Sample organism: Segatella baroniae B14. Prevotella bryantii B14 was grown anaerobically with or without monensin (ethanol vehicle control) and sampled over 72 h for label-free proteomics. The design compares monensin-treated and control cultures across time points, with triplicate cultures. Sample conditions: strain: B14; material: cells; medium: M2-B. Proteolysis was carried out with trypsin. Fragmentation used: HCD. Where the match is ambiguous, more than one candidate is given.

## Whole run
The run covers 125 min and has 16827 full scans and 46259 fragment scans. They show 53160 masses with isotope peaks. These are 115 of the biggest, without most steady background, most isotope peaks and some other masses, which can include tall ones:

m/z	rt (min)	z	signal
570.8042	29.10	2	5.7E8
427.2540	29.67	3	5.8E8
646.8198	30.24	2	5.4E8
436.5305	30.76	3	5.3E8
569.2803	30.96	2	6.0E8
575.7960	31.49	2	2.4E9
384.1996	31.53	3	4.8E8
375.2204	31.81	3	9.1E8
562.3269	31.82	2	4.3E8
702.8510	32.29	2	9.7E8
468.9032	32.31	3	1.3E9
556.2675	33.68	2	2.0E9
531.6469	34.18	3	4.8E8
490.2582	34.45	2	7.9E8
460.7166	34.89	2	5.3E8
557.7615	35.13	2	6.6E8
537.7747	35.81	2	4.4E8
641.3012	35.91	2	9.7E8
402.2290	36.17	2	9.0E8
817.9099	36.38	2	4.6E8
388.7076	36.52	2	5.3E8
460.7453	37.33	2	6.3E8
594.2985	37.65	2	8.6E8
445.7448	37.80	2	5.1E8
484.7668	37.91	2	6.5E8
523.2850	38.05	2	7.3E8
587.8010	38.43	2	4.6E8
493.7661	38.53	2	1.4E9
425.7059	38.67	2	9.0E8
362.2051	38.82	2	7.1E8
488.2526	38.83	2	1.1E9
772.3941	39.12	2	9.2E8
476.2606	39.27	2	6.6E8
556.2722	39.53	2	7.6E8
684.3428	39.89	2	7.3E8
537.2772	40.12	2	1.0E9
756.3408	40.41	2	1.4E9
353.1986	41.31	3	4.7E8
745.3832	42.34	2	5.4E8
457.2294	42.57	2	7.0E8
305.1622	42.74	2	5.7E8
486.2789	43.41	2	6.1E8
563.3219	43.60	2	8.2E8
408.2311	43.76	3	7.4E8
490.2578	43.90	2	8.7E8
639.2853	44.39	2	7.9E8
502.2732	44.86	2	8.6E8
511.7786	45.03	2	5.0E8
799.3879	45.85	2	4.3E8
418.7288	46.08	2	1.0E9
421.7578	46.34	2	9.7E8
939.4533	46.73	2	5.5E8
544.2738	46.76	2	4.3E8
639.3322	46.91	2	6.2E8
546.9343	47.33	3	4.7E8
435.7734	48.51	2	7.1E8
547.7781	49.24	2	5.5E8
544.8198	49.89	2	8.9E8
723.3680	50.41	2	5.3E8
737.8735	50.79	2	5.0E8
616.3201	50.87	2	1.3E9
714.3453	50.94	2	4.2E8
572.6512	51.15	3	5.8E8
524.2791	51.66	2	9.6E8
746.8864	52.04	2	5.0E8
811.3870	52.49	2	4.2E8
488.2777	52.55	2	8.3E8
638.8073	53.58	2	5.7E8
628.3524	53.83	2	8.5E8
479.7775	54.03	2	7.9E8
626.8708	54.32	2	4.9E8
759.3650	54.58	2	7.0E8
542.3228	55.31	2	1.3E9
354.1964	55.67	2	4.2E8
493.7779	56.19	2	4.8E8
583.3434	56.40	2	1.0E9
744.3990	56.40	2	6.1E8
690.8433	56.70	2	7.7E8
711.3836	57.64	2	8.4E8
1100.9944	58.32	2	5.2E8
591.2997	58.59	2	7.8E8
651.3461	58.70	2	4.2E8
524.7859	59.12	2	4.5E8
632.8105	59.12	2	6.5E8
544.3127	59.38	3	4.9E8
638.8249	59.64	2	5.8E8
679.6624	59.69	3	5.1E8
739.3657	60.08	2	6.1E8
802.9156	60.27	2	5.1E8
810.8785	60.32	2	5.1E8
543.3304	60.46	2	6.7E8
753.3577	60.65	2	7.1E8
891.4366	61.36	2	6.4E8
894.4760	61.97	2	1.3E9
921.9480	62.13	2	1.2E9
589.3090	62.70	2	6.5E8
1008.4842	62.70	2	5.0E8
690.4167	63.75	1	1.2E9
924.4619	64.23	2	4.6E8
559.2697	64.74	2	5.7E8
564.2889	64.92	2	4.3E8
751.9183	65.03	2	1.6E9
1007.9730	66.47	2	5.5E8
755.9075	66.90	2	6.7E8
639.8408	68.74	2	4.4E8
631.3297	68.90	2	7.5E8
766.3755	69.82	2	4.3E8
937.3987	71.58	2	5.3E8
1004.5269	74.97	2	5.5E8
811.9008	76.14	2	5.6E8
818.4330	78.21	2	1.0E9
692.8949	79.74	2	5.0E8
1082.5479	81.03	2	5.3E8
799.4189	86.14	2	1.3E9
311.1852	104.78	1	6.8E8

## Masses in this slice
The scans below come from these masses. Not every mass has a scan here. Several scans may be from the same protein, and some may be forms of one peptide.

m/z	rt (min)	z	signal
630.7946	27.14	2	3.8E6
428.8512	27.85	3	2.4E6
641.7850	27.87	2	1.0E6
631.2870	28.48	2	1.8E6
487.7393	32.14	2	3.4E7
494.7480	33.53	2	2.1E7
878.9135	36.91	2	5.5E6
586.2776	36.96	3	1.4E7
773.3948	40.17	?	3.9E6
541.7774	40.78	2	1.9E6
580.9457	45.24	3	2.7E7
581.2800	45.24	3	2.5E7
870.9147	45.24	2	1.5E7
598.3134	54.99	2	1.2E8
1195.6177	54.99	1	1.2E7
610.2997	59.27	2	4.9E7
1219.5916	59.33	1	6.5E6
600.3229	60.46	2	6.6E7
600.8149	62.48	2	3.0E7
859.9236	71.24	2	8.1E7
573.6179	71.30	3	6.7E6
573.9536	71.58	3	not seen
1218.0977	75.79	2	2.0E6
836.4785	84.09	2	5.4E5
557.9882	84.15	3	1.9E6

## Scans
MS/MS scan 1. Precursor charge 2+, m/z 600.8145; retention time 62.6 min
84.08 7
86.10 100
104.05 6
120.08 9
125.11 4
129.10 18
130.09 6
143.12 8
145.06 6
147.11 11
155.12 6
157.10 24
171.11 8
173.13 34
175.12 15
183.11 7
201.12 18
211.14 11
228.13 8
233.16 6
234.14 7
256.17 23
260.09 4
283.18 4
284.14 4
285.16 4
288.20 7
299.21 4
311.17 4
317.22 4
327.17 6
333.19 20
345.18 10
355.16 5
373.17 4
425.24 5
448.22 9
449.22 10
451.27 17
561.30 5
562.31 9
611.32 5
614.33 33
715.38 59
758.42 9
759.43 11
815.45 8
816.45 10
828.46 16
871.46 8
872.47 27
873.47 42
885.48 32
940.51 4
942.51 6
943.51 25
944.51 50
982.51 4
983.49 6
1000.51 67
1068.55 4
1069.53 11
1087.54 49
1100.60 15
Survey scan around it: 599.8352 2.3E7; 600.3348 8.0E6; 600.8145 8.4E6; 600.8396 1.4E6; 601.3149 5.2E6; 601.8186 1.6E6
Matches:
1) LSN[Deamidated]GLTYYIR, near certain
Protein: Peptidase, M16 family (PBR_1208, D8DZ96, Segatella baroniae)
Ion assignments: {"86.10": "imm L/I", "1000.51": "y8", "715.38": "y5", "1087.54": "y9", "173.13": "a2", "614.33": "y4", "885.48": "y7", "201.12": "b2", "451.27": "y3", "828.46": "y6", "175.12": "y1", "1069.53": "y9-H2O", "345.18": "a4", "143.12": "internal-GL-CO", "171.11": "internal-GL", "288.20": "y2", "183.11": "b2-H2O", "983.49": "y8-NH3", "355.16": "b4-H2O", "982.51": "y8-H2O", "260.09": "internal-SN[Deamidated]G", "373.17": "b4"}

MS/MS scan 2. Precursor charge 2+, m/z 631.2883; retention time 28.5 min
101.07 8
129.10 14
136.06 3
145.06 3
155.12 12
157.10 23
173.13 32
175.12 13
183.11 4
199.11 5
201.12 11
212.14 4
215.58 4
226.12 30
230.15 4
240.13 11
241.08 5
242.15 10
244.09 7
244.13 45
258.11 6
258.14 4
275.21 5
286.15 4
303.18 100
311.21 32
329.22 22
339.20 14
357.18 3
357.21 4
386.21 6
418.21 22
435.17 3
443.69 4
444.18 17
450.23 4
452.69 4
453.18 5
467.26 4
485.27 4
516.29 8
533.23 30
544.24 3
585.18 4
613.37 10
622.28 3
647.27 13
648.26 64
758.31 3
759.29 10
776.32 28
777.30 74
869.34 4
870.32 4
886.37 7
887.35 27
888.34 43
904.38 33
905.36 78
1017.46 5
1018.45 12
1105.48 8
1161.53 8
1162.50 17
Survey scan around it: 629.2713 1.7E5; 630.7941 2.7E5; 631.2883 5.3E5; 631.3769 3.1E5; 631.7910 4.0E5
Matches:
1) VGSIQEN[Deamidated]DDQR, near certain
Protein: Peptidase, M16 family (PBR_1208, D8DZ96, Segatella baroniae)
Ion assignments: {"303.18": "y2", "905.36": "y7", "777.30": "y6", "648.26": "y5", "244.13": "b3", "888.34": "y7-NH3", "173.13": "internal-SI-CO", "533.23": "y4", "226.12": "b3-H2O", "887.35": "y7-H2O", "157.10": "b2", "418.21": "y3", "329.22": "a4", "1162.50": "y10", "444.18": "y7-H2O(2+)", "339.20": "b4-H2O", "129.10": "a2", "175.12": "y1", "1018.45": "y8", "240.13": "internal-GSI-H2O", "201.12": "internal-SI", "242.15": "internal-IQ", "759.29": "y6-H2O", "1105.48": "y9", "101.07": "imm Q", "244.09": "internal-DQ", "258.11": "internal-QE", "453.18": "y7(2+)", "258.14": "internal-GSI", "485.27": "b5", "467.26": "b5-H2O", "357.21": "b4", "286.15": "y2-NH3", "183.11": "internal-SI-H2O", "622.28": "prec-H2O(2+)", "145.06": "internal-GS", "544.24": "y9-H2O(2+)"}

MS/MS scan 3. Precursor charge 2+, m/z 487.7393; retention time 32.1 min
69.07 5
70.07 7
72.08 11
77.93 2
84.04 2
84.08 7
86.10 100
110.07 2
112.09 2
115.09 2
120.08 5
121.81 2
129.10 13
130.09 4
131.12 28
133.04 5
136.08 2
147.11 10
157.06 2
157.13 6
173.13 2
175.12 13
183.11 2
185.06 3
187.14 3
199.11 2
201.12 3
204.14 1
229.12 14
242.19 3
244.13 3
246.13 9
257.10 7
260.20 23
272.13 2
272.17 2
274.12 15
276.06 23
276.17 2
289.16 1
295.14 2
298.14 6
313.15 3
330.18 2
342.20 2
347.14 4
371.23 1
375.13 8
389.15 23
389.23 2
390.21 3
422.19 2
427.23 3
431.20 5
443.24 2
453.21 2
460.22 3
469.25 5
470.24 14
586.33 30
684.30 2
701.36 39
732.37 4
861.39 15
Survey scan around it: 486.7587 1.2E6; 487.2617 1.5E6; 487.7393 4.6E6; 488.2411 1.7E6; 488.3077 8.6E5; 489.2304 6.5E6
Matches:
1) IC[Carbamidomethyl]DVPTNR, near certain
Protein: Peptidase, M16 family (PBR_1208, D8DZ96, Segatella baroniae)
Ion assignments: {"86.10": "imm L/I", "701.36": "y6", "586.33": "y5", "389.15": "b3", "276.06": "internal-C[Carbamidomethyl]D", "274.12": "b2", "861.39": "y7", "470.24": "y4-NH3", "175.12": "y1", "72.08": "imm V", "246.13": "a2", "375.13": "internal-C[Carbamidomethyl]DV", "70.07": "imm P", "431.20": "y7(2+)", "133.04": "imm C(cam)", "469.25": "y4-H2O", "390.21": "y3", "313.15": "internal-PTN", "244.13": "y4(2+)", "422.19": "y7-H2O(2+)", "295.14": "internal-PTN-H2O", "272.13": "y2-NH3", "199.11": "internal-PT", "112.09": "imm R-NH3", "289.16": "y2"}

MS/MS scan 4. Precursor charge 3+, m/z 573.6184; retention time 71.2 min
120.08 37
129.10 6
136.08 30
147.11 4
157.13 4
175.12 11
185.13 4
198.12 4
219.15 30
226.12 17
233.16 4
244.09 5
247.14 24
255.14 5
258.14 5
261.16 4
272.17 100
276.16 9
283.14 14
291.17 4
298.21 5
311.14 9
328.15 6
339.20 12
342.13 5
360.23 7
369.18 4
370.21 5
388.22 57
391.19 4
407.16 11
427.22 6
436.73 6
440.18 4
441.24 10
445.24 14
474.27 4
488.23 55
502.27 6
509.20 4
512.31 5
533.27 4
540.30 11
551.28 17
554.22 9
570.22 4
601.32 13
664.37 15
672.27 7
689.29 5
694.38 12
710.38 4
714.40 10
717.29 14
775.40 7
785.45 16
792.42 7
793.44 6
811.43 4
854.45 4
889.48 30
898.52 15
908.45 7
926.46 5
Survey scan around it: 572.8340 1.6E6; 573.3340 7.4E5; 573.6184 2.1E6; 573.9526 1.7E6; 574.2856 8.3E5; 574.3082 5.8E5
Matches:
1) FYENYLPQLYPGSK, near certain
Protein: Peptidase, M16 family (PBR_1208, D8DZ96, Segatella baroniae)
Ion assignments: {"388.22": "y4", "120.08": "imm F", "136.08": "imm Y", "889.48": "y8", "551.28": "y5", "664.37": "y6", "445.24": "y8(2+)", "717.29": "b5", "283.14": "a2", "339.20": "internal-LPQ", "407.16": "internal-YEN", "554.22": "b4", "311.14": "b2", "775.40": "y7-NH3", "792.42": "y7", "129.10": "y1-H2O", "436.73": "y8-NH3(2+)", "502.27": "internal-YLPQ", "689.29": "a5", "370.21": "y4-H2O", "291.17": "y3", "147.11": "y1", "440.18": "b3", "570.22": "internal-YENY", "533.27": "y5-H2O"}
Probably co-isolated: VFLAIIPDEK (2+), giving b2 247.14, y2 276.16, b3 360.23, y4 488.23, y5 601.32, y6 714.40, y8 898.52

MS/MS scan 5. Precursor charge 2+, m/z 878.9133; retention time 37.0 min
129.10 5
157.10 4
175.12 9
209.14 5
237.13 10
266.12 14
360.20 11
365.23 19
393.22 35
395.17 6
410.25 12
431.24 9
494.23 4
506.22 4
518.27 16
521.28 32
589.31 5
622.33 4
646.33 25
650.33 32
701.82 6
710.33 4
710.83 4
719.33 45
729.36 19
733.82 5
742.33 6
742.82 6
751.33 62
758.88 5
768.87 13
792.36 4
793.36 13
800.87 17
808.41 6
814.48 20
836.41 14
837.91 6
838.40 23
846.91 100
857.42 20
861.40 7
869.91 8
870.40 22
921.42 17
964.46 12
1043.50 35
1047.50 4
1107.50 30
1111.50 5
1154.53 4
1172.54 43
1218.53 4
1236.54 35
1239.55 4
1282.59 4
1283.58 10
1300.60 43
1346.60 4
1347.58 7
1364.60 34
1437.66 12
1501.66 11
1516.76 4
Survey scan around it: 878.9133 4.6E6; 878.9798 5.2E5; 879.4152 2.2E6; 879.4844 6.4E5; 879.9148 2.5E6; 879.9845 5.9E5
Matches:
1) GVVHQEWQM[Oxidation]GASAGQR, near certain
Protein: Peptidase, M16 family (PBR_1208, D8DZ96, Segatella baroniae)
Ion assignments: {"846.91": "prec-CH4SO(2+)", "751.33": "y13(2+)", "719.33": "y13-CH4SO(2+)", "1300.60": "y12-CH4SO", "1172.54": "y11-CH4SO", "1236.54": "y11", "393.22": "b4", "1043.50": "y10-CH4SO", "1364.60": "y12", "650.33": "b6", "521.28": "b5", "1107.50": "y10", "646.33": "y7", "870.40": "prec-NH3(2+)", "857.42": "y9-CH4SO", "729.36": "y8-CH4SO", "921.42": "y9", "800.87": "y14(2+)", "518.27": "y5", "266.12": "internal-HQ", "836.41": "b7", "768.87": "y14-CH4SO(2+)", "793.36": "y8", "1437.66": "y13-CH4SO", "964.46": "b8", "1501.66": "y13", "360.20": "y3", "237.13": "internal-VH", "175.12": "y1", "431.24": "y4", "869.91": "prec-H2O(2+)", "1347.58": "y12-NH3", "395.17": "internal-HQE", "808.41": "a7", "742.82": "y13-NH3(2+)", "742.33": "y13-H2O(2+)", "209.14": "internal-VH-CO", "129.10": "a2", "589.31": "y6", "1111.50": "b9", "622.33": "a6", "1346.60": "y12-H2O", "1239.55": "b11", "792.36": "y14-NH3(2+)", "157.10": "b2", "494.23": "internal-VHQE", "1047.50": "b9-CH4SO", "1218.53": "y11-H2O"}

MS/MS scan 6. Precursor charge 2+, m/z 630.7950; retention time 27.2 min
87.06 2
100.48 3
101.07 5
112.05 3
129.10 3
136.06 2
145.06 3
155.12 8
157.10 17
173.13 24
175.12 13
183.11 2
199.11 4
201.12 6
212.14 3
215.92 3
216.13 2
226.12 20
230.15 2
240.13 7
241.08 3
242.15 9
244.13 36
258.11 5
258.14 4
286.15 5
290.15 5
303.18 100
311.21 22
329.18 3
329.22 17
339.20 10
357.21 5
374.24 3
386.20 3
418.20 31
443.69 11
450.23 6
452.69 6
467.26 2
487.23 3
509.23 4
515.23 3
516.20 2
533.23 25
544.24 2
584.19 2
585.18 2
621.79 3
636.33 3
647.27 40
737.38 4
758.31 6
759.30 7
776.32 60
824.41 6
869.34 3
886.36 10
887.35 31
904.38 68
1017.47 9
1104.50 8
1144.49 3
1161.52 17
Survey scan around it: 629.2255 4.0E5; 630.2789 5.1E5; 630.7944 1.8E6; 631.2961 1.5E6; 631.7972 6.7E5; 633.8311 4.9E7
Against scan 2, the neutral mass is about 0.99 Da lighter. Shared peaks include scan 2's b2, b3, b4, y1, y2, y3 and y4. Shifted by that mass, divided by the ion's charge: scan 2's y5 to 647.27, y6 to 776.32, y7 to 904.38, y7(2+) to 452.69, y8 to 1017.47.
Matches:
1) VGSIQENDDQR, near certain
Protein: Peptidase, M16 family (PBR_1208, D8DZ96, Segatella baroniae)
Ion assignments: {"303.18": "y2", "904.38": "y7", "776.32": "y6", "647.27": "y5", "244.13": "b3", "418.20": "y3", "887.35": "y7-NH3", "533.23": "y4", "173.13": "internal-SI-CO", "226.12": "b3-H2O", "157.10": "b2", "329.22": "a4", "1161.52": "y10", "175.12": "y1", "443.69": "y7-H2O(2+)", "339.20": "b4-H2O", "886.36": "y7-H2O", "242.15": "internal-IQ", "1017.47": "y8", "1104.50": "y9", "240.13": "internal-GSI-H2O", "759.30": "y6-NH3", "452.69": "y7(2+)", "758.31": "y6-H2O", "201.12": "internal-SI", "286.15": "y2-NH3", "357.21": "b4", "101.07": "imm Q", "258.11": "internal-QE", "509.23": "y8(2+)", "258.14": "internal-GSI", "129.10": "a2", "515.23": "y4-H2O", "386.20": "internal-GSIQ", "1144.49": "y10-NH3", "621.79": "prec-H2O(2+)", "145.06": "internal-GS", "329.18": "internal-SIQ", "544.24": "y9-NH3(2+)", "87.06": "imm N", "516.20": "y4-NH3", "467.26": "b5-H2O", "183.11": "internal-SI-H2O", "216.13": "a3"}
Probably co-isolated: SSNM[Oxidation]STSVSSTR (2+), giving y4 450.23, y6 636.33, y7 737.38, y8 824.41

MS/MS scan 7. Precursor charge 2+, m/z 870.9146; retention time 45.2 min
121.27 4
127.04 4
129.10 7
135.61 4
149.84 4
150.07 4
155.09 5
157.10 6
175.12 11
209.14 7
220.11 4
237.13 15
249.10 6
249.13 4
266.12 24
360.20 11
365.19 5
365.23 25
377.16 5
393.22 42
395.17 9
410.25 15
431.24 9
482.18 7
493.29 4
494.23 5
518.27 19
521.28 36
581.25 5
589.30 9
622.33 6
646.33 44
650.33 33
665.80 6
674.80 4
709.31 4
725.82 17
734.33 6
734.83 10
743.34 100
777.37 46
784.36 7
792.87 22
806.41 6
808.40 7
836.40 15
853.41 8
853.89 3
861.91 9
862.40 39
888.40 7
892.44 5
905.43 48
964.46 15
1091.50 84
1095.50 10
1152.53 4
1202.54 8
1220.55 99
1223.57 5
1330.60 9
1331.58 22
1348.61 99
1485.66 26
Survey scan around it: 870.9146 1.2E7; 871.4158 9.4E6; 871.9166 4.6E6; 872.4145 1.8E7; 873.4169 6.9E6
Relative to scan 5, this peptide measures about 16.00 Da lighter. The peaks in common include scan 5's b7, b8, y1, y3, y4, y5, y6 and y7. Moved by the same mass: scan 5's b9 to 1095.50, b11 to 1223.57, y8 to 777.37, y9 to 905.43, y10 to 1091.50.
Matches:
1) GVVHQEWQMGASAGQR, near certain
Protein: Peptidase, M16 family (PBR_1208, D8DZ96, Segatella baroniae)
Ion assignments: {"743.34": "y13(2+)", "1220.55": "y11", "1348.61": "y12", "1091.50": "y10", "905.43": "y9", "777.37": "y8", "646.33": "y7", "393.22": "b4", "862.40": "prec-NH3(2+)", "521.28": "b5", "650.33": "b6", "1485.66": "y13", "365.23": "a4", "266.12": "internal-HQ", "1331.58": "y12-NH3", "792.87": "y14(2+)", "518.27": "y5", "836.40": "b7", "964.46": "b8", "237.13": "internal-VH", "360.20": "y3", "175.12": "y1", "734.83": "y13-NH3(2+)", "1095.50": "b9", "589.30": "y6", "395.17": "internal-HQE", "861.91": "prec-H2O(2+)", "431.24": "y4", "1330.60": "y12-H2O", "1202.54": "y11-H2O", "888.40": "y9-NH3", "784.36": "y14-NH3(2+)", "129.10": "a2", "209.14": "internal-VH-CO", "734.33": "y13-H2O(2+)", "665.80": "y12-H2O(2+)", "157.10": "b2", "622.33": "a6", "377.16": "internal-HQE-H2O", "1223.57": "b11", "494.23": "internal-VHQE", "581.25": "internal-HQEW", "493.29": "a5", "1152.53": "b10", "674.80": "y12(2+)"}

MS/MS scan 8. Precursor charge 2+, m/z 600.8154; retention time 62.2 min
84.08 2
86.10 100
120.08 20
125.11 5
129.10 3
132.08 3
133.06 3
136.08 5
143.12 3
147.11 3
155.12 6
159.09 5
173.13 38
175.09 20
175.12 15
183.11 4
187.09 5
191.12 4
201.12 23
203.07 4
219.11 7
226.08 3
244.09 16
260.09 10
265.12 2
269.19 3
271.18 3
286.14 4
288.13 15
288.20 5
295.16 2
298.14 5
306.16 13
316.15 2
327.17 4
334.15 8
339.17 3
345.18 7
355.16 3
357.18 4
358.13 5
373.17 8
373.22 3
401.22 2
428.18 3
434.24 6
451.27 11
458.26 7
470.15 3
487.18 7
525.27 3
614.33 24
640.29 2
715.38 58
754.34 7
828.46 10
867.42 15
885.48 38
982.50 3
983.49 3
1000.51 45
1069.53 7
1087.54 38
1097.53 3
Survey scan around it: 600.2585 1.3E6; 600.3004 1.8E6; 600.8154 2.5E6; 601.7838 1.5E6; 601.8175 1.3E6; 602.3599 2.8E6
The same precursor as scan 1 and at about the same time. Recurring here: scan 1's y2, y3, y4, y5, y6, y7, y8 and y9.
Matches:
1) LSN[Deamidated]GLTYYIR, near certain
Protein: Peptidase, M16 family (PBR_1208, D8DZ96, Segatella baroniae)
Ion assignments: {"86.10": "imm L/I", "715.38": "y5", "1000.51": "y8", "1087.54": "y9", "173.13": "a2", "885.48": "y7", "614.33": "y4", "201.12": "b2", "175.12": "y1", "451.27": "y3", "260.09": "internal-SN[Deamidated]G", "828.46": "y6", "373.17": "b4", "345.18": "a4", "1069.53": "y9-H2O", "434.24": "y3-NH3", "136.08": "imm Y", "298.14": "b3-H2O", "288.20": "y2", "183.11": "b2-H2O", "286.14": "internal-N[Deamidated]GL", "203.07": "internal-SN[Deamidated]", "271.18": "y2-NH3", "982.50": "y8-H2O", "355.16": "b4-H2O", "428.18": "internal-TYY", "316.15": "b3", "265.12": "internal-TY"}

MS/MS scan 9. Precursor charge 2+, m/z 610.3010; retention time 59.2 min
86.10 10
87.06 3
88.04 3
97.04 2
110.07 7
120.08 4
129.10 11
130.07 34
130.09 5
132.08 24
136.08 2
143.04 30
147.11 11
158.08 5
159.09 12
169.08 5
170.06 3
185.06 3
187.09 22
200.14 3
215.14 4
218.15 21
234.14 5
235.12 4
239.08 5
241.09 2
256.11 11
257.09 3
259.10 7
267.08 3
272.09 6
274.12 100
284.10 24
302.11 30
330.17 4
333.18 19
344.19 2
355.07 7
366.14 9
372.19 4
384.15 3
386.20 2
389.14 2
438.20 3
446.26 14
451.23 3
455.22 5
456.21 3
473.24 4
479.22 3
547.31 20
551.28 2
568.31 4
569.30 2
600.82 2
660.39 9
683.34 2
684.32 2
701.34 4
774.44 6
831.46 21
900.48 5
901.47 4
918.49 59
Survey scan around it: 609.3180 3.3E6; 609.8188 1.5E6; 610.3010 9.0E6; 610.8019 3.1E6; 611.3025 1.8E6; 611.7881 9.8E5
Matches:
1) DWSGNLTLDAK, near certain
Protein: Peptidase, M16 family (PBR_1208, D8DZ96, Segatella baroniae)
Ion assignments: {"274.12": "a2", "918.49": "y9", "302.11": "b2", "284.10": "b2-H2O", "831.46": "y8", "218.15": "y2", "547.31": "y5", "333.18": "y3", "446.26": "y4", "159.09": "imm W", "147.11": "y1", "129.10": "y1-H2O", "86.10": "imm L/I", "660.39": "y6", "259.10": "internal-SGN", "774.44": "y7", "130.09": "y1-NH3", "900.48": "y9-H2O", "215.14": "internal-LT", "372.19": "internal-SGNL", "901.47": "y9-NH3", "330.17": "internal-TLD", "200.14": "y2-H2O", "88.04": "a1", "87.06": "imm N", "451.23": "y9-NH3(2+)", "389.14": "b3", "241.09": "internal-SGN-H2O", "386.20": "internal-GNLT"}

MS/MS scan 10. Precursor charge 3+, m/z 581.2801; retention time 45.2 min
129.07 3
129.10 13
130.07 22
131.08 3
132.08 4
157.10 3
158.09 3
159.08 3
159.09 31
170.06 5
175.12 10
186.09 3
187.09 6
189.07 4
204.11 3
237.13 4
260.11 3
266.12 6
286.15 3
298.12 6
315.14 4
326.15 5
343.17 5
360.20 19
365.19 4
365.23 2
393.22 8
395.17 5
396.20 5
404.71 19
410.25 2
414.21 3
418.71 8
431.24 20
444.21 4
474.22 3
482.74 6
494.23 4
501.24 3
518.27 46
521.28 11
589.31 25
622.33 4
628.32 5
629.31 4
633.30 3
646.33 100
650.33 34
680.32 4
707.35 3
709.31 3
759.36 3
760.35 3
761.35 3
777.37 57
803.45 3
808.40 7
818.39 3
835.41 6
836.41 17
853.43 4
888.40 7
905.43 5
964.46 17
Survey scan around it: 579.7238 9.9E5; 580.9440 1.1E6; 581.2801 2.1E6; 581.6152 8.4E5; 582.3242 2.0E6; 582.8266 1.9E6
Matches:
1) GVVHQEWQMGASAGQR at M+1, near certain
Protein: Peptidase, M16 family (PBR_1208, D8DZ96, Segatella baroniae)
Ion assignments: {"646.33": "y7", "777.37": "y8", "518.27": "y5", "650.33": "b6", "159.09": "imm W", "589.31": "y6", "431.24": "y4", "360.20": "y3", "964.46": "b8", "836.41": "b7", "129.10": "a2", "521.28": "b5", "175.12": "y1", "418.71": "b7(2+)", "393.22": "b4", "888.40": "y9-NH3", "266.12": "internal-HQ", "482.74": "b8(2+)", "343.17": "y3-NH3", "905.43": "y9", "628.32": "y7-H2O", "395.17": "internal-HQE", "494.23": "internal-VHQE", "629.31": "y7-NH3", "444.21": "y9-H2O(2+)", "237.13": "internal-VH", "315.14": "internal-WQ", "189.07": "internal-MG", "365.19": "internal-VHQ", "622.33": "a6", "157.10": "b2", "414.21": "y4-NH3", "129.07": "internal-GA", "286.15": "y2-NH3", "761.35": "y8-NH3 M+1", "474.22": "b8-NH3(2+)", "186.09": "internal-GQ", "131.08": "internal-AS-CO", "501.24": "y5-NH3", "159.08": "internal-AS", "633.30": "b6-NH3", "760.35": "y8-NH3", "818.39": "b7-H2O", "260.11": "internal-QM", "759.36": "y8-H2O", "158.09": "y1-NH3", "365.23": "a4"}

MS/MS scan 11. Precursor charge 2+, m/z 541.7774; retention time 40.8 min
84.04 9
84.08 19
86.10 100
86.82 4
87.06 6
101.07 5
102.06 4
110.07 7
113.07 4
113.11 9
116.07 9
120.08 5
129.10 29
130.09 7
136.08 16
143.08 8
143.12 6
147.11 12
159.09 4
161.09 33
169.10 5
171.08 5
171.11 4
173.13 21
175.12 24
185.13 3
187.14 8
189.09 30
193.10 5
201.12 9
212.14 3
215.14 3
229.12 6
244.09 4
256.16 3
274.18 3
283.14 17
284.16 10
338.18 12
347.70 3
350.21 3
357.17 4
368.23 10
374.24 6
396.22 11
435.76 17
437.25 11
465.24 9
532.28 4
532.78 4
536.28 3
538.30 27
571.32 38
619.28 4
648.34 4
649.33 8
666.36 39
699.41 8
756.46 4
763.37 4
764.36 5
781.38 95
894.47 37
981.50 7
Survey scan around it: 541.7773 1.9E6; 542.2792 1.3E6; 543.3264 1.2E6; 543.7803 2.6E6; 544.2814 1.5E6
Matches:
1) TSIDQTVYR, near certain
Protein: Peptidase, M16 family (PBR_1208, D8DZ96, Segatella baroniae)
Ion assignments: {"86.10": "imm L/I", "781.38": "y6", "666.36": "y5", "894.47": "y7", "161.09": "a2", "189.09": "b2", "538.30": "y4", "175.12": "y1", "173.13": "internal-SI-CO", "136.08": "imm Y", "338.18": "y2", "437.25": "y3", "284.16": "b3-H2O", "201.12": "internal-SI", "84.04": "imm Q-NH3", "649.33": "y5-NH3", "981.50": "y8", "229.12": "internal-ID", "764.36": "y6-NH3", "171.08": "b2-H2O", "101.07": "imm Q", "763.37": "y6-H2O", "532.78": "prec-H2O(2+)", "244.09": "internal-DQ", "648.34": "y5-H2O"}

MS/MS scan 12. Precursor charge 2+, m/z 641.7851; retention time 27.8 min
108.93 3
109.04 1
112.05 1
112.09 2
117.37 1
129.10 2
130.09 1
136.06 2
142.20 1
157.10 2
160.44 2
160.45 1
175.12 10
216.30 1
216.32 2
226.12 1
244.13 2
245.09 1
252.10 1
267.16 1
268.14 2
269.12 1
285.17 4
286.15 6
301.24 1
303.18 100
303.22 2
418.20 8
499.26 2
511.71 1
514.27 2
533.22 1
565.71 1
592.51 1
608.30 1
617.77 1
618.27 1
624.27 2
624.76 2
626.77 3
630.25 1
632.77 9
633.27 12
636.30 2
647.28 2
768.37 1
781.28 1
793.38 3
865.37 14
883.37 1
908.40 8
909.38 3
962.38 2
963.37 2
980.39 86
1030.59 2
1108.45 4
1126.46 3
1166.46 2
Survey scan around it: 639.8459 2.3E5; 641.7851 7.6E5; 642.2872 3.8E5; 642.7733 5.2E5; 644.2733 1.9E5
Against scan 6, the neutral mass is about 21.98 Da heavier. Shared peaks include that scan's b2, b3, y1, y2, y3 and y5.
Matches:
1) VGSIQENDDQR + a sodium ion in place of a proton (+21.982 Da) (site open), very likely
Protein: Peptidase, M16 family (PBR_1208, D8DZ96, Segatella baroniae)
Ion assignments: {"303.18": "y2", "980.39": "b9", "865.37": "b8", "633.27": "prec-NH3(2+)", "175.12": "y1", "632.77": "prec-H2O(2+)", "418.20": "y3", "286.15": "y2-NH3", "285.17": "y2-H2O", "1108.45": "b10", "129.10": "a2", "962.38": "b9-H2O", "963.37": "b9-NH3", "244.13": "b3", "647.28": "y5", "636.30": "b6", "1166.46": "y10-NH3", "112.09": "imm R-NH3", "157.10": "b2", "226.12": "b3-H2O", "630.25": "y5-NH3", "608.30": "a6", "511.71": "y8-NH3(2+)"}

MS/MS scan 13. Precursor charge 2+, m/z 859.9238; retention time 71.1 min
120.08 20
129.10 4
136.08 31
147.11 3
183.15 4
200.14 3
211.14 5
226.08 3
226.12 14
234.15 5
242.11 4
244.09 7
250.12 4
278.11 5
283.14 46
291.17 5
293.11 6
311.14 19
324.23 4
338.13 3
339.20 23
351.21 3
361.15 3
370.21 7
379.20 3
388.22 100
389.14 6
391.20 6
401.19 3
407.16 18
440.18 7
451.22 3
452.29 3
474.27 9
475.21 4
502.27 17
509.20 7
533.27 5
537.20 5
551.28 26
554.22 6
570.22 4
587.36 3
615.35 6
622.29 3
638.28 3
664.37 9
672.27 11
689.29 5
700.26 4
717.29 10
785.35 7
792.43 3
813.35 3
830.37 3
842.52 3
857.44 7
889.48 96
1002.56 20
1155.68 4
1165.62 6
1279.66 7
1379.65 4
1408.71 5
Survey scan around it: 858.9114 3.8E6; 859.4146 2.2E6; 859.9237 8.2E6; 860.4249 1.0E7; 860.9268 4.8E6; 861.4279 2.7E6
Same neutral mass as scan 4, in a different charge state and at about the same time. Shared peaks include that scan's b5, y1, y3, y4, y5, y6, y7 and y8.
Matches:
1) FYENYLPQLYPGSK, near certain
Protein: Peptidase, M16 family (PBR_1208, D8DZ96, Segatella baroniae)
Ion assignments: {"388.22": "y4", "889.48": "y8", "283.14": "a2", "136.08": "imm Y", "551.28": "y5", "339.20": "internal-LPQ", "1002.56": "y9", "120.08": "imm F", "311.14": "b2", "407.16": "internal-YEN", "502.27": "internal-YLPQ", "226.12": "internal-PQ", "717.29": "b5", "664.37": "y6", "244.09": "internal-EN", "440.18": "b3", "370.21": "y4-H2O", "1279.66": "y11", "293.11": "internal-YE", "1165.62": "y10", "391.20": "internal-NYL", "554.22": "b4", "389.14": "internal-YEN-H2O", "278.11": "internal-NY", "537.20": "b4-NH3", "211.14": "internal-LP", "291.17": "y3", "234.15": "y2", "689.29": "a5", "533.27": "y5-H2O", "1408.71": "y12", "570.22": "internal-YENY", "183.15": "internal-LP-CO", "250.12": "internal-NY-CO", "242.11": "internal-PGS", "700.26": "b5-NH3", "129.10": "y1-H2O", "226.08": "internal-EN-H2O", "792.43": "y7", "147.11": "y1", "830.37": "b6", "452.29": "internal-LPQL"}

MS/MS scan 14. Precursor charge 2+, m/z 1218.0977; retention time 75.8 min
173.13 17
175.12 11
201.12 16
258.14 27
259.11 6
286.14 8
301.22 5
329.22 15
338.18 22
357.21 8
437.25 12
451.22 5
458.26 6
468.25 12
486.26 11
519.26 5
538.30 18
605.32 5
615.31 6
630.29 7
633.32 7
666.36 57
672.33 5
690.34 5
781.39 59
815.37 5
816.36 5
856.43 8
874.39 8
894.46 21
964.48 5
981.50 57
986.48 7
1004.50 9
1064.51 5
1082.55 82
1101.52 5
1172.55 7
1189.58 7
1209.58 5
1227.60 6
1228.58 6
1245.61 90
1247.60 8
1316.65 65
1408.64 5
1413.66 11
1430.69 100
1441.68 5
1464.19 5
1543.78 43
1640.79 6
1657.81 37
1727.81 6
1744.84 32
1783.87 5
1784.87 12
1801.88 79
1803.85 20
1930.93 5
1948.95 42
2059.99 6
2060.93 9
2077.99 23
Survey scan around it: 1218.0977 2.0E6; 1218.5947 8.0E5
Matches:
1) SLGVEFGSNLNAYTSIDQTVYR at M+1, near certain
Protein: Peptidase, M16 family (PBR_1208, D8DZ96, Segatella baroniae)
Ion assignments: {"1430.69": "y12", "1245.61": "y10", "1082.55": "y9", "1801.88": "y16", "1316.65": "y11", "781.39": "y6", "981.50": "y8", "666.36": "y5", "1543.78": "y13", "1948.95": "y17", "1657.81": "y14", "1744.84": "y15", "258.14": "b3", "2077.99": "y18", "338.18": "y2", "894.46": "y7", "538.30": "y4", "173.13": "a2", "201.12": "b2", "329.22": "a4", "437.25": "y3", "1784.87": "y16-NH3", "468.25": "b5-H2O", "175.12": "y1", "1413.66": "y12-NH3", "486.26": "b5", "2060.93": "y18-NH3", "1004.50": "b10", "286.14": "internal-GVE", "357.21": "b4", "874.39": "b9-NH3", "1172.55": "b12-NH3", "986.48": "b10-H2O", "1189.58": "b12", "633.32": "b6", "2059.99": "y18-H2O", "1640.79": "y14-NH3", "1727.81": "y15-NH3", "615.31": "b6-H2O", "1228.58": "y10-NH3", "1227.60": "y10-H2O", "458.26": "a5", "690.34": "b7", "672.33": "b7-H2O", "1783.87": "y16-H2O", "1101.52": "b11-NH3", "1930.93": "y17-H2O", "964.48": "y8-NH3"}

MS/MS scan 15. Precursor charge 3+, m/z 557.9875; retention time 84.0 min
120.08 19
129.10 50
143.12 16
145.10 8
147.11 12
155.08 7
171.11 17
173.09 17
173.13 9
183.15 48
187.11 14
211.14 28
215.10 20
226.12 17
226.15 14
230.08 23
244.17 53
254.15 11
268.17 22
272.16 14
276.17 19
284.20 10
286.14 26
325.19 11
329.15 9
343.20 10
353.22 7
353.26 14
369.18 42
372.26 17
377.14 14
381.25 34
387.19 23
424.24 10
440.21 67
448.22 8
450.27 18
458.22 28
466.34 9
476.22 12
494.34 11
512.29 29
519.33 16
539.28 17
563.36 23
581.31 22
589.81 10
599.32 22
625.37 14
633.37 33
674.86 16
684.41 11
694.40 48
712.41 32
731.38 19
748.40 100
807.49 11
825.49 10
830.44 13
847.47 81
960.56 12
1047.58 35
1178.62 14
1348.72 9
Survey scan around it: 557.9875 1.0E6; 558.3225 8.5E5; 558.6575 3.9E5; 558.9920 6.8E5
Matches:
1) LPIGLMSIVDNFKPK, near certain
Protein: Peptidase, M16 family (PBR_1208, D8DZ96, Segatella baroniae)
Ion assignments: {"748.40": "y6", "847.47": "y7", "244.17": "y2", "129.10": "y1-H2O", "183.15": "a2", "694.40": "b7-H2O", "1047.58": "y9", "381.25": "b4", "633.37": "y5", "712.41": "b7", "512.29": "internal-PIGLM", "211.14": "b2", "230.08": "internal-DN", "268.17": "internal-PIG", "599.32": "internal-PIGLMS", "215.10": "internal-VD", "731.38": "y6-NH3", "120.08": "imm F", "276.17": "internal-FK", "372.26": "y3", "171.11": "internal-IG", "519.33": "y4", "674.86": "y12(2+)", "143.12": "internal-IG-CO", "377.14": "internal-DNF", "625.37": "b6", "187.11": "internal-VD-CO", "1178.62": "y10", "226.15": "y2-H2O", "830.44": "y7-NH3", "960.56": "y8", "476.22": "internal-VDNF", "147.11": "y1", "494.34": "b5", "807.49": "b8-H2O", "684.41": "a7", "825.49": "b8", "284.20": "internal-IGL", "424.24": "y7(2+)", "589.81": "y10(2+)", "329.15": "internal-VDN", "466.34": "a5", "1348.72": "y12"}

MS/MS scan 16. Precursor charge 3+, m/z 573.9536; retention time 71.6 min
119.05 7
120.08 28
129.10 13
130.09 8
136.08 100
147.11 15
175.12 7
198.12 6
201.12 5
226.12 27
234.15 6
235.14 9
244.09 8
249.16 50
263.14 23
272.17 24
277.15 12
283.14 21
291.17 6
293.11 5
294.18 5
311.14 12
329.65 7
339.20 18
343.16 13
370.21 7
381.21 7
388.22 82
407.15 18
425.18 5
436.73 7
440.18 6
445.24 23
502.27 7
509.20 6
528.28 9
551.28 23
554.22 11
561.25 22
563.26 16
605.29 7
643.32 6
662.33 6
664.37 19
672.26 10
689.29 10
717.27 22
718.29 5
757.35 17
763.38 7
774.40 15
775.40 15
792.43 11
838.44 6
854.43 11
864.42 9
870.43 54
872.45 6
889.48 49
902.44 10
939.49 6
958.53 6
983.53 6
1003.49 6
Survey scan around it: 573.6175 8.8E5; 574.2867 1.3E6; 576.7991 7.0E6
Matches:
1) FYENYLPQLYPGSK at M+1, near certain
Protein: Peptidase, M16 family (PBR_1208, D8DZ96, Segatella baroniae)
Ion assignments: {"136.08": "imm Y", "388.22": "y4", "249.16": "internal-YL-CO", "889.48": "y8", "120.08": "imm F", "226.12": "internal-PQ", "551.28": "y5", "445.24": "y8(2+)", "283.14": "a2", "664.37": "y6", "339.20": "internal-LPQ", "407.15": "internal-YEN", "775.40": "y7-NH3", "147.11": "y1", "129.10": "y1-H2O", "277.15": "internal-YL", "311.14": "b2", "554.22": "b4", "792.43": "y7", "244.09": "internal-EN", "130.09": "y1-NH3", "436.73": "y8-NH3(2+)", "370.21": "y4-H2O", "440.18": "b3", "291.17": "y3", "234.15": "y2", "872.45": "y8-NH3", "198.12": "internal-PQ-CO", "293.11": "internal-YE"}

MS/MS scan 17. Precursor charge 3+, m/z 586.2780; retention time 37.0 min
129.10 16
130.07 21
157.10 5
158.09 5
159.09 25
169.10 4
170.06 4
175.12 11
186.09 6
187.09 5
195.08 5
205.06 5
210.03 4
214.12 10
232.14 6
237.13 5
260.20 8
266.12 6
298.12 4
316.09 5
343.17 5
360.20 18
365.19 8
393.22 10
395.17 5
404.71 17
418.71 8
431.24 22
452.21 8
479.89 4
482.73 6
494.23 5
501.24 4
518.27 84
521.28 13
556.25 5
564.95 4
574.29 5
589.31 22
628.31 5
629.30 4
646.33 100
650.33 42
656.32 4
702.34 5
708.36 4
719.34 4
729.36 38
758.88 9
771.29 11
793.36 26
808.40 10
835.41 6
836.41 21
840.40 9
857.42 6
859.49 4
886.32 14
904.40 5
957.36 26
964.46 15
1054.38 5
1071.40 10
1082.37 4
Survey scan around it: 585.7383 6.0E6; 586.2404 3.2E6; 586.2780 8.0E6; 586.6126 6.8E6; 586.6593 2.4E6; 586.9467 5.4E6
Same neutral mass as scan 5, at another charge and at about the same time. Shared peaks include scan 5's b8, y1, y3, y4, y5, y6, y7 and y8.
Matches:
1) GVVHQEWQM[Oxidation]GASAGQR, near certain
Protein: Peptidase, M16 family (PBR_1208, D8DZ96, Segatella baroniae)
Ion assignments: {"646.33": "y7", "518.27": "y5", "650.33": "b6", "729.36": "y8-CH4SO", "793.36": "y8", "159.09": "imm W", "431.24": "y4", "589.31": "y6", "836.41": "b7", "360.20": "y3", "129.10": "a2", "964.46": "b8", "521.28": "b5", "175.12": "y1", "393.22": "b4", "452.21": "y9-H2O(2+)", "418.71": "b7(2+)", "186.09": "internal-GQ", "266.12": "internal-HQ", "857.42": "y9-CH4SO", "482.73": "b8(2+)", "205.06": "internal-M[Oxidation]G", "904.40": "y9-NH3", "237.13": "internal-VH", "395.17": "internal-HQE", "628.31": "y7-H2O", "494.23": "internal-VHQE", "556.25": "b9(2+)", "157.10": "b2", "158.09": "y1-NH3", "343.17": "y3-NH3", "564.95": "prec-CH4SO(3+)", "629.30": "y7-NH3", "501.24": "y5-NH3"}

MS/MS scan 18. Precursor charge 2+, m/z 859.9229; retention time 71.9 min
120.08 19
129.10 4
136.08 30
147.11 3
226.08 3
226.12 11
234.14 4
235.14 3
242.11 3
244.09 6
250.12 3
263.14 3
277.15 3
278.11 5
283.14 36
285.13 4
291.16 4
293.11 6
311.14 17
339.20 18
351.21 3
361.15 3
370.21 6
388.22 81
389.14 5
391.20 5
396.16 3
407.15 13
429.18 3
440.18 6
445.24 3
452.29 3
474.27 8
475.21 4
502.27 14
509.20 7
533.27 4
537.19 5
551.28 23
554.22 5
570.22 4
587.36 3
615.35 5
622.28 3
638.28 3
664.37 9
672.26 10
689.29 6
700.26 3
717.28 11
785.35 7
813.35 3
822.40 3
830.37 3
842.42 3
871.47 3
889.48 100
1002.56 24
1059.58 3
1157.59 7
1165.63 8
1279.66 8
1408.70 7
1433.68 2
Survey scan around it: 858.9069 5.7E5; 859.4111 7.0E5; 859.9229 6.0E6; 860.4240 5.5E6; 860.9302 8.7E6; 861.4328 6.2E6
The same precursor as scan 13. The peaks in common include scan 13's y4, y5, y6, y8, y9, y10, y11 and y12.
Matches:
1) FYENYLPQLYPGSK, near certain
Protein: Peptidase, M16 family (PBR_1208, D8DZ96, Segatella baroniae)
Ion assignments: {"889.48": "y8", "388.22": "y4", "283.14": "a2", "136.08": "imm Y", "1002.56": "y9", "551.28": "y5", "120.08": "imm F", "339.20": "internal-LPQ", "311.14": "b2", "502.27": "internal-YLPQ", "407.15": "internal-YEN", "226.12": "internal-PQ", "717.28": "b5", "664.37": "y6", "1279.66": "y11", "1165.63": "y10", "1408.70": "y12", "244.09": "internal-EN", "370.21": "y4-H2O", "293.11": "internal-YE", "689.29": "a5", "440.18": "b3", "278.11": "internal-NY", "554.22": "b4", "391.20": "internal-NYL", "537.19": "b4-NH3", "570.22": "internal-YENY", "129.10": "y1-H2O", "234.14": "y2", "291.16": "y3", "533.27": "y5-H2O", "147.11": "y1", "830.37": "b6", "700.26": "b5-NH3", "813.35": "b6-NH3", "250.12": "internal-NY-CO", "242.11": "internal-PGS", "452.29": "internal-LPQL", "871.47": "y8-H2O", "277.15": "internal-YL", "445.24": "y8(2+)", "226.08": "internal-EN-H2O"}

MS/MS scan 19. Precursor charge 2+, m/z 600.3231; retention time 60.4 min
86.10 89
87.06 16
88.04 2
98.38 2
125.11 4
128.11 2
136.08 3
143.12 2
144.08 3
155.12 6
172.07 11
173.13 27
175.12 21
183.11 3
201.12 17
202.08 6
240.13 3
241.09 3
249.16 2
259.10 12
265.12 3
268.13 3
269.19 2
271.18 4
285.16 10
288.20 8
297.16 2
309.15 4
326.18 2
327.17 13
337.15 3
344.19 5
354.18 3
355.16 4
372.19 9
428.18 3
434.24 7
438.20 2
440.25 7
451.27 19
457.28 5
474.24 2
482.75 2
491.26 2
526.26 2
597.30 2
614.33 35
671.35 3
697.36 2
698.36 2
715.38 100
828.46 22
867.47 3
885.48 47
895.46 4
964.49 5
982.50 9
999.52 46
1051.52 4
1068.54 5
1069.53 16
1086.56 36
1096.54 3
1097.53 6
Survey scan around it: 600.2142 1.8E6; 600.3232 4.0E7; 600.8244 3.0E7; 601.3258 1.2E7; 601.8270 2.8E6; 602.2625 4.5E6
Relative to scan 1, the neutral mass is about 0.98 Da lighter. Shared peaks include scan 1's b2, y1, y2, y3, y4, y5, y6 and y7. Shifted by that mass: scan 1's b4 to 372.19, y8 to 999.52, y9 to 1086.56.
Matches:
1) LSNGLTYYIR, near certain
Protein: Peptidase, M16 family (PBR_1208, D8DZ96, Segatella baroniae)
Ion assignments: {"715.38": "y5", "86.10": "imm L/I", "885.48": "y7", "999.52": "y8", "1086.56": "y9", "614.33": "y4", "173.13": "a2", "828.46": "y6", "175.12": "y1", "451.27": "y3", "201.12": "b2", "87.06": "imm N", "1069.53": "y9-NH3", "259.10": "internal-SNG", "172.07": "internal-NG", "285.16": "internal-NGL", "372.19": "b4", "982.50": "y8-NH3", "288.20": "y2", "434.24": "y3-NH3", "202.08": "internal-SN", "1068.54": "y9-H2O", "344.19": "a4", "271.18": "y2-NH3", "355.16": "b4-NH3", "265.12": "internal-TY", "354.18": "b4-H2O", "136.08": "imm Y", "144.08": "internal-NG-CO", "183.11": "b2-H2O", "241.09": "internal-SNG-H2O", "867.47": "y7-H2O", "297.16": "b3-H2O", "491.26": "y8-H2O(2+)", "697.36": "y5-H2O", "597.30": "y4-NH3"}

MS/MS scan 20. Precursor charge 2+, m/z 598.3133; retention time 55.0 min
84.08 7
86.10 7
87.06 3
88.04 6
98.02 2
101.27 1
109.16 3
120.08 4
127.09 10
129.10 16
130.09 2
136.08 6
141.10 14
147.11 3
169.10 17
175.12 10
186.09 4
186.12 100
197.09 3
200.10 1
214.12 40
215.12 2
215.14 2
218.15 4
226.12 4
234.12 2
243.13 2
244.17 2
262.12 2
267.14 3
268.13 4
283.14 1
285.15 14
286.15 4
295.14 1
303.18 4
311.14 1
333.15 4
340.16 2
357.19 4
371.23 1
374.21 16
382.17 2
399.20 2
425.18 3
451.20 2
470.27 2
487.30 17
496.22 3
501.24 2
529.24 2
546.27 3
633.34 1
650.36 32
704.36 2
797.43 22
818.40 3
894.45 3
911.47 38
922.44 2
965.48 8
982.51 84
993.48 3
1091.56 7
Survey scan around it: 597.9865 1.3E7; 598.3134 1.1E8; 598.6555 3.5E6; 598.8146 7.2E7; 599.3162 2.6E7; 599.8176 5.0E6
Matches:
1) NVANFYIAQR, near certain
Protein: Peptidase, M16 family (PBR_1208, D8DZ96, Segatella baroniae)
Ion assignments: {"186.12": "a2", "982.51": "y8", "214.12": "b2", "911.47": "y7", "650.36": "y5", "797.43": "y6", "487.30": "y4", "374.21": "y3", "285.15": "b3", "175.12": "y1", "965.48": "y8-NH3", "86.10": "imm L/I", "136.08": "imm Y", "186.09": "internal-AN", "268.13": "b3-NH3", "333.15": "internal-ANF", "303.18": "y2", "357.19": "y3-NH3", "286.15": "y2-NH3", "120.08": "imm F", "197.09": "b2-NH3", "894.45": "y7-NH3", "546.27": "b5", "87.06": "a1", "425.18": "internal-NFY", "267.14": "b3-H2O", "496.22": "internal-ANFY", "399.20": "b4", "529.24": "b5-NH3", "382.17": "b4-NH3", "470.27": "y4-NH3", "234.12": "internal-NF-CO", "262.12": "internal-NF", "311.14": "internal-FY", "633.34": "y5-NH3", "283.14": "internal-FY-CO", "200.10": "internal-AQ"}

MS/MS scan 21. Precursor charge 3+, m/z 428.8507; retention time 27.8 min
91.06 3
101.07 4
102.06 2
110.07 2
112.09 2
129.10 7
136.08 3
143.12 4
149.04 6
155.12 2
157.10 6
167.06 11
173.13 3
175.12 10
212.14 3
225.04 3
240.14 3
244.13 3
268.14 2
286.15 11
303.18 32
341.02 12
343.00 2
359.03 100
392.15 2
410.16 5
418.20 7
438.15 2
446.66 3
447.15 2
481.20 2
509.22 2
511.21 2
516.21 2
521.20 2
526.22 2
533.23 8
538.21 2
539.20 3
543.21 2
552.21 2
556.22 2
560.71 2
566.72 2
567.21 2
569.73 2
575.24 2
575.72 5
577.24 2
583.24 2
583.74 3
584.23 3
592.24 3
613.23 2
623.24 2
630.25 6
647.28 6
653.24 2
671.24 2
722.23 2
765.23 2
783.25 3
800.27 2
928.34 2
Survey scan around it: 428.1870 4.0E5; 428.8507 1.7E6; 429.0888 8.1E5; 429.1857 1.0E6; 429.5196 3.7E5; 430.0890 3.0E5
Matches: unknown

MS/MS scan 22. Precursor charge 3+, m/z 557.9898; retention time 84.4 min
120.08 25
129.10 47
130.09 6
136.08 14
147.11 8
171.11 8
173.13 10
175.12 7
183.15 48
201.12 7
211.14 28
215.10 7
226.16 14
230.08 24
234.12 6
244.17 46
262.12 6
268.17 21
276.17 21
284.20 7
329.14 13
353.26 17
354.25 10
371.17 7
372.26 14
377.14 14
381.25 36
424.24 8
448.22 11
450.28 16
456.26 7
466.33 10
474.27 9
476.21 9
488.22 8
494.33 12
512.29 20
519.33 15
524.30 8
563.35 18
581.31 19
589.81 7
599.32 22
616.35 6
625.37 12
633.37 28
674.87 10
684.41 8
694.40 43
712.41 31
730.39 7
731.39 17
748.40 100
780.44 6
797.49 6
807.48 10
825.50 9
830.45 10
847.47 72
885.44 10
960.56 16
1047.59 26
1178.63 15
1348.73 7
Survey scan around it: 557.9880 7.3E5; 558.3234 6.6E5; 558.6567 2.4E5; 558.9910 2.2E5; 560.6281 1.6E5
The same precursor as scan 15 and at about the same time. The peaks in common include that scan's y7, y7(2+), y8, y9, y10, y10(2+), y12 and y12(2+).
Matches:
1) LPIGLMSIVDNFKPK, near certain
Protein: Peptidase, M16 family (PBR_1208, D8DZ96, Segatella baroniae)
Ion assignments: {"748.40": "y6", "847.47": "y7", "183.15": "a2", "129.10": "y1-H2O", "244.17": "y2", "694.40": "b7-H2O", "381.25": "b4", "712.41": "b7", "633.37": "y5", "211.14": "b2", "1047.59": "y9", "120.08": "imm F", "230.08": "internal-DN", "599.32": "internal-PIGLMS", "268.17": "internal-PIG", "276.17": "internal-FK", "512.29": "internal-PIGLM", "581.31": "y10-NH3(2+)", "353.26": "a4", "960.56": "y8", "1178.63": "y10", "519.33": "y4", "372.26": "y3", "226.16": "y2-H2O", "377.14": "internal-DNF", "329.14": "internal-VDN", "494.33": "b5", "625.37": "b6", "173.13": "internal-SI-CO", "807.48": "b8-H2O", "830.45": "y7-NH3", "674.87": "y12(2+)", "476.21": "internal-VDNF", "825.50": "b8", "147.11": "y1", "424.24": "y7(2+)", "524.30": "y9(2+)", "171.11": "internal-IG", "284.20": "internal-IGL", "1348.73": "y12", "730.39": "y6-H2O", "215.10": "internal-VD", "201.12": "internal-SI", "589.81": "y10(2+)", "130.09": "y1-NH3", "262.12": "internal-NF", "234.12": "internal-NF-CO", "616.35": "y5-NH3"}

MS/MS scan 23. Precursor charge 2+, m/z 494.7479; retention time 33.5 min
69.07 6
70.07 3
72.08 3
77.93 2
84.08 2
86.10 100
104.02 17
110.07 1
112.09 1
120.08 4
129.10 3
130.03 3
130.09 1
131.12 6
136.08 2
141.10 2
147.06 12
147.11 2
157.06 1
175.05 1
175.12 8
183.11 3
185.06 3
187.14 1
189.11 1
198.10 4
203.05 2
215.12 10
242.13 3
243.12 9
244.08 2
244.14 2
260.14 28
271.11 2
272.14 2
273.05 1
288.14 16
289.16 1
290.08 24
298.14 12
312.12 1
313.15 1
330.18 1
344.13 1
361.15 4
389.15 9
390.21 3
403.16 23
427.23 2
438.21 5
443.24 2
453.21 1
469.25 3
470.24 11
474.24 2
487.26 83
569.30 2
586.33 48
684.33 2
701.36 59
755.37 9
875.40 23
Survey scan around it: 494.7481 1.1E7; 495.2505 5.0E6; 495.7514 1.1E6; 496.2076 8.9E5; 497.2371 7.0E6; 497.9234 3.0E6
Relative to scan 3, this peptide measures about 14.02 Da heavier. The peaks in common include that scan's y1, y2, y3, y4(2+), y5 and y6. Shifted by that mass, divided by the ion's charge: that scan's b2 to 288.14, b3 to 403.16, y7 to 875.40, y7(2+) to 438.21.
Matches:
1) IC[Propionamide]DVPTNR, very likely
Protein: Peptidase, M16 family (PBR_1208, D8DZ96, Segatella baroniae)
Ion assignments: {"86.10": "imm L/I", "487.26": "y4", "701.36": "y6", "586.33": "y5", "260.14": "a2", "290.08": "internal-C[Propionamide]D", "875.40": "y7", "403.16": "b3", "288.14": "b2", "470.24": "y4-NH3", "389.15": "internal-C[Propionamide]DV", "175.12": "y1", "438.21": "y7(2+)", "70.07": "imm P", "469.25": "y4-H2O", "390.21": "y3", "72.08": "imm V", "272.14": "y2-NH3", "569.30": "y5-NH3", "684.33": "y6-NH3", "244.14": "y4(2+)", "289.16": "y2", "313.15": "internal-PTN", "112.09": "imm R-NH3"}

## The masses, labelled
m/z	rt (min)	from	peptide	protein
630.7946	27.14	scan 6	VGSIQENDDQR	Peptidase, M16 family (D8DZ96)
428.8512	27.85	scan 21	not assigned	-
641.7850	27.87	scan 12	VGSIQENDDQR plus a sodium ion in place of a proton (+21.982 Da), site not determined	Peptidase, M16 family (D8DZ96)
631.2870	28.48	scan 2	VGSIQEN[Deamidated]DDQR	Peptidase, M16 family (D8DZ96)
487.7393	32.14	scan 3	IC[Carbamidomethyl]DVPTNR	Peptidase, M16 family (D8DZ96)
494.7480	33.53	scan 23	IC[Propionamide]DVPTNR	Peptidase, M16 family (D8DZ96)
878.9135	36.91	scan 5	GVVHQEWQM[Oxidation]GASAGQR	Peptidase, M16 family (D8DZ96)
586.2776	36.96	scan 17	GVVHQEWQM[Oxidation]GASAGQR	Peptidase, M16 family (D8DZ96)
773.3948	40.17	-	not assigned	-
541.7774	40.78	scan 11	TSIDQTVYR	Peptidase, M16 family (D8DZ96)
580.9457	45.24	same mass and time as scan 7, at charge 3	GVVHQEWQMGASAGQR	Peptidase, M16 family (D8DZ96)
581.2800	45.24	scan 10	GVVHQEWQMGASAGQR at M+1	Peptidase, M16 family (D8DZ96)
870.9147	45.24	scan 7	GVVHQEWQMGASAGQR	Peptidase, M16 family (D8DZ96)
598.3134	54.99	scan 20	NVANFYIAQR	Peptidase, M16 family (D8DZ96)
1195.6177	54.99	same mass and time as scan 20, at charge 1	NVANFYIAQR	Peptidase, M16 family (D8DZ96)
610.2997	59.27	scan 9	DWSGNLTLDAK	Peptidase, M16 family (D8DZ96)
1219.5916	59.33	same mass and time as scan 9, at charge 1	DWSGNLTLDAK	Peptidase, M16 family (D8DZ96)
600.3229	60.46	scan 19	LSNGLTYYIR	Peptidase, M16 family (D8DZ96)
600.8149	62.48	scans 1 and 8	LSN[Deamidated]GLTYYIR	Peptidase, M16 family (D8DZ96)
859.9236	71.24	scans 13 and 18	FYENYLPQLYPGSK	Peptidase, M16 family (D8DZ96)
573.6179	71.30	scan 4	FYENYLPQLYPGSK	Peptidase, M16 family (D8DZ96)
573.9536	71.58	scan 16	FYENYLPQLYPGSK at M+1	Peptidase, M16 family (D8DZ96)
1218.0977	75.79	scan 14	SLGVEFGSNLNAYTSIDQTVYR at M+1	Peptidase, M16 family (D8DZ96)
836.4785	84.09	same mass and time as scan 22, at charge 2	LPIGLMSIVDNFKPK	Peptidase, M16 family (D8DZ96)
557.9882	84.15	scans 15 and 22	LPIGLMSIVDNFKPK	Peptidase, M16 family (D8DZ96)

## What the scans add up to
- Scans 1, 2, 3, 4, 5, 6, 7, 8, 9, 10, 11, 12, 13, 14, 15, 16, 17, 18, 19, 20, 22 and 23: 10 peptides of Peptidase, M16 family (PBR_1208, D8DZ96, Segatella baroniae). These scans cover residues 38-47, 54-74, 102-131, 144-154, 161-190 and 195-209 of its 942 residues.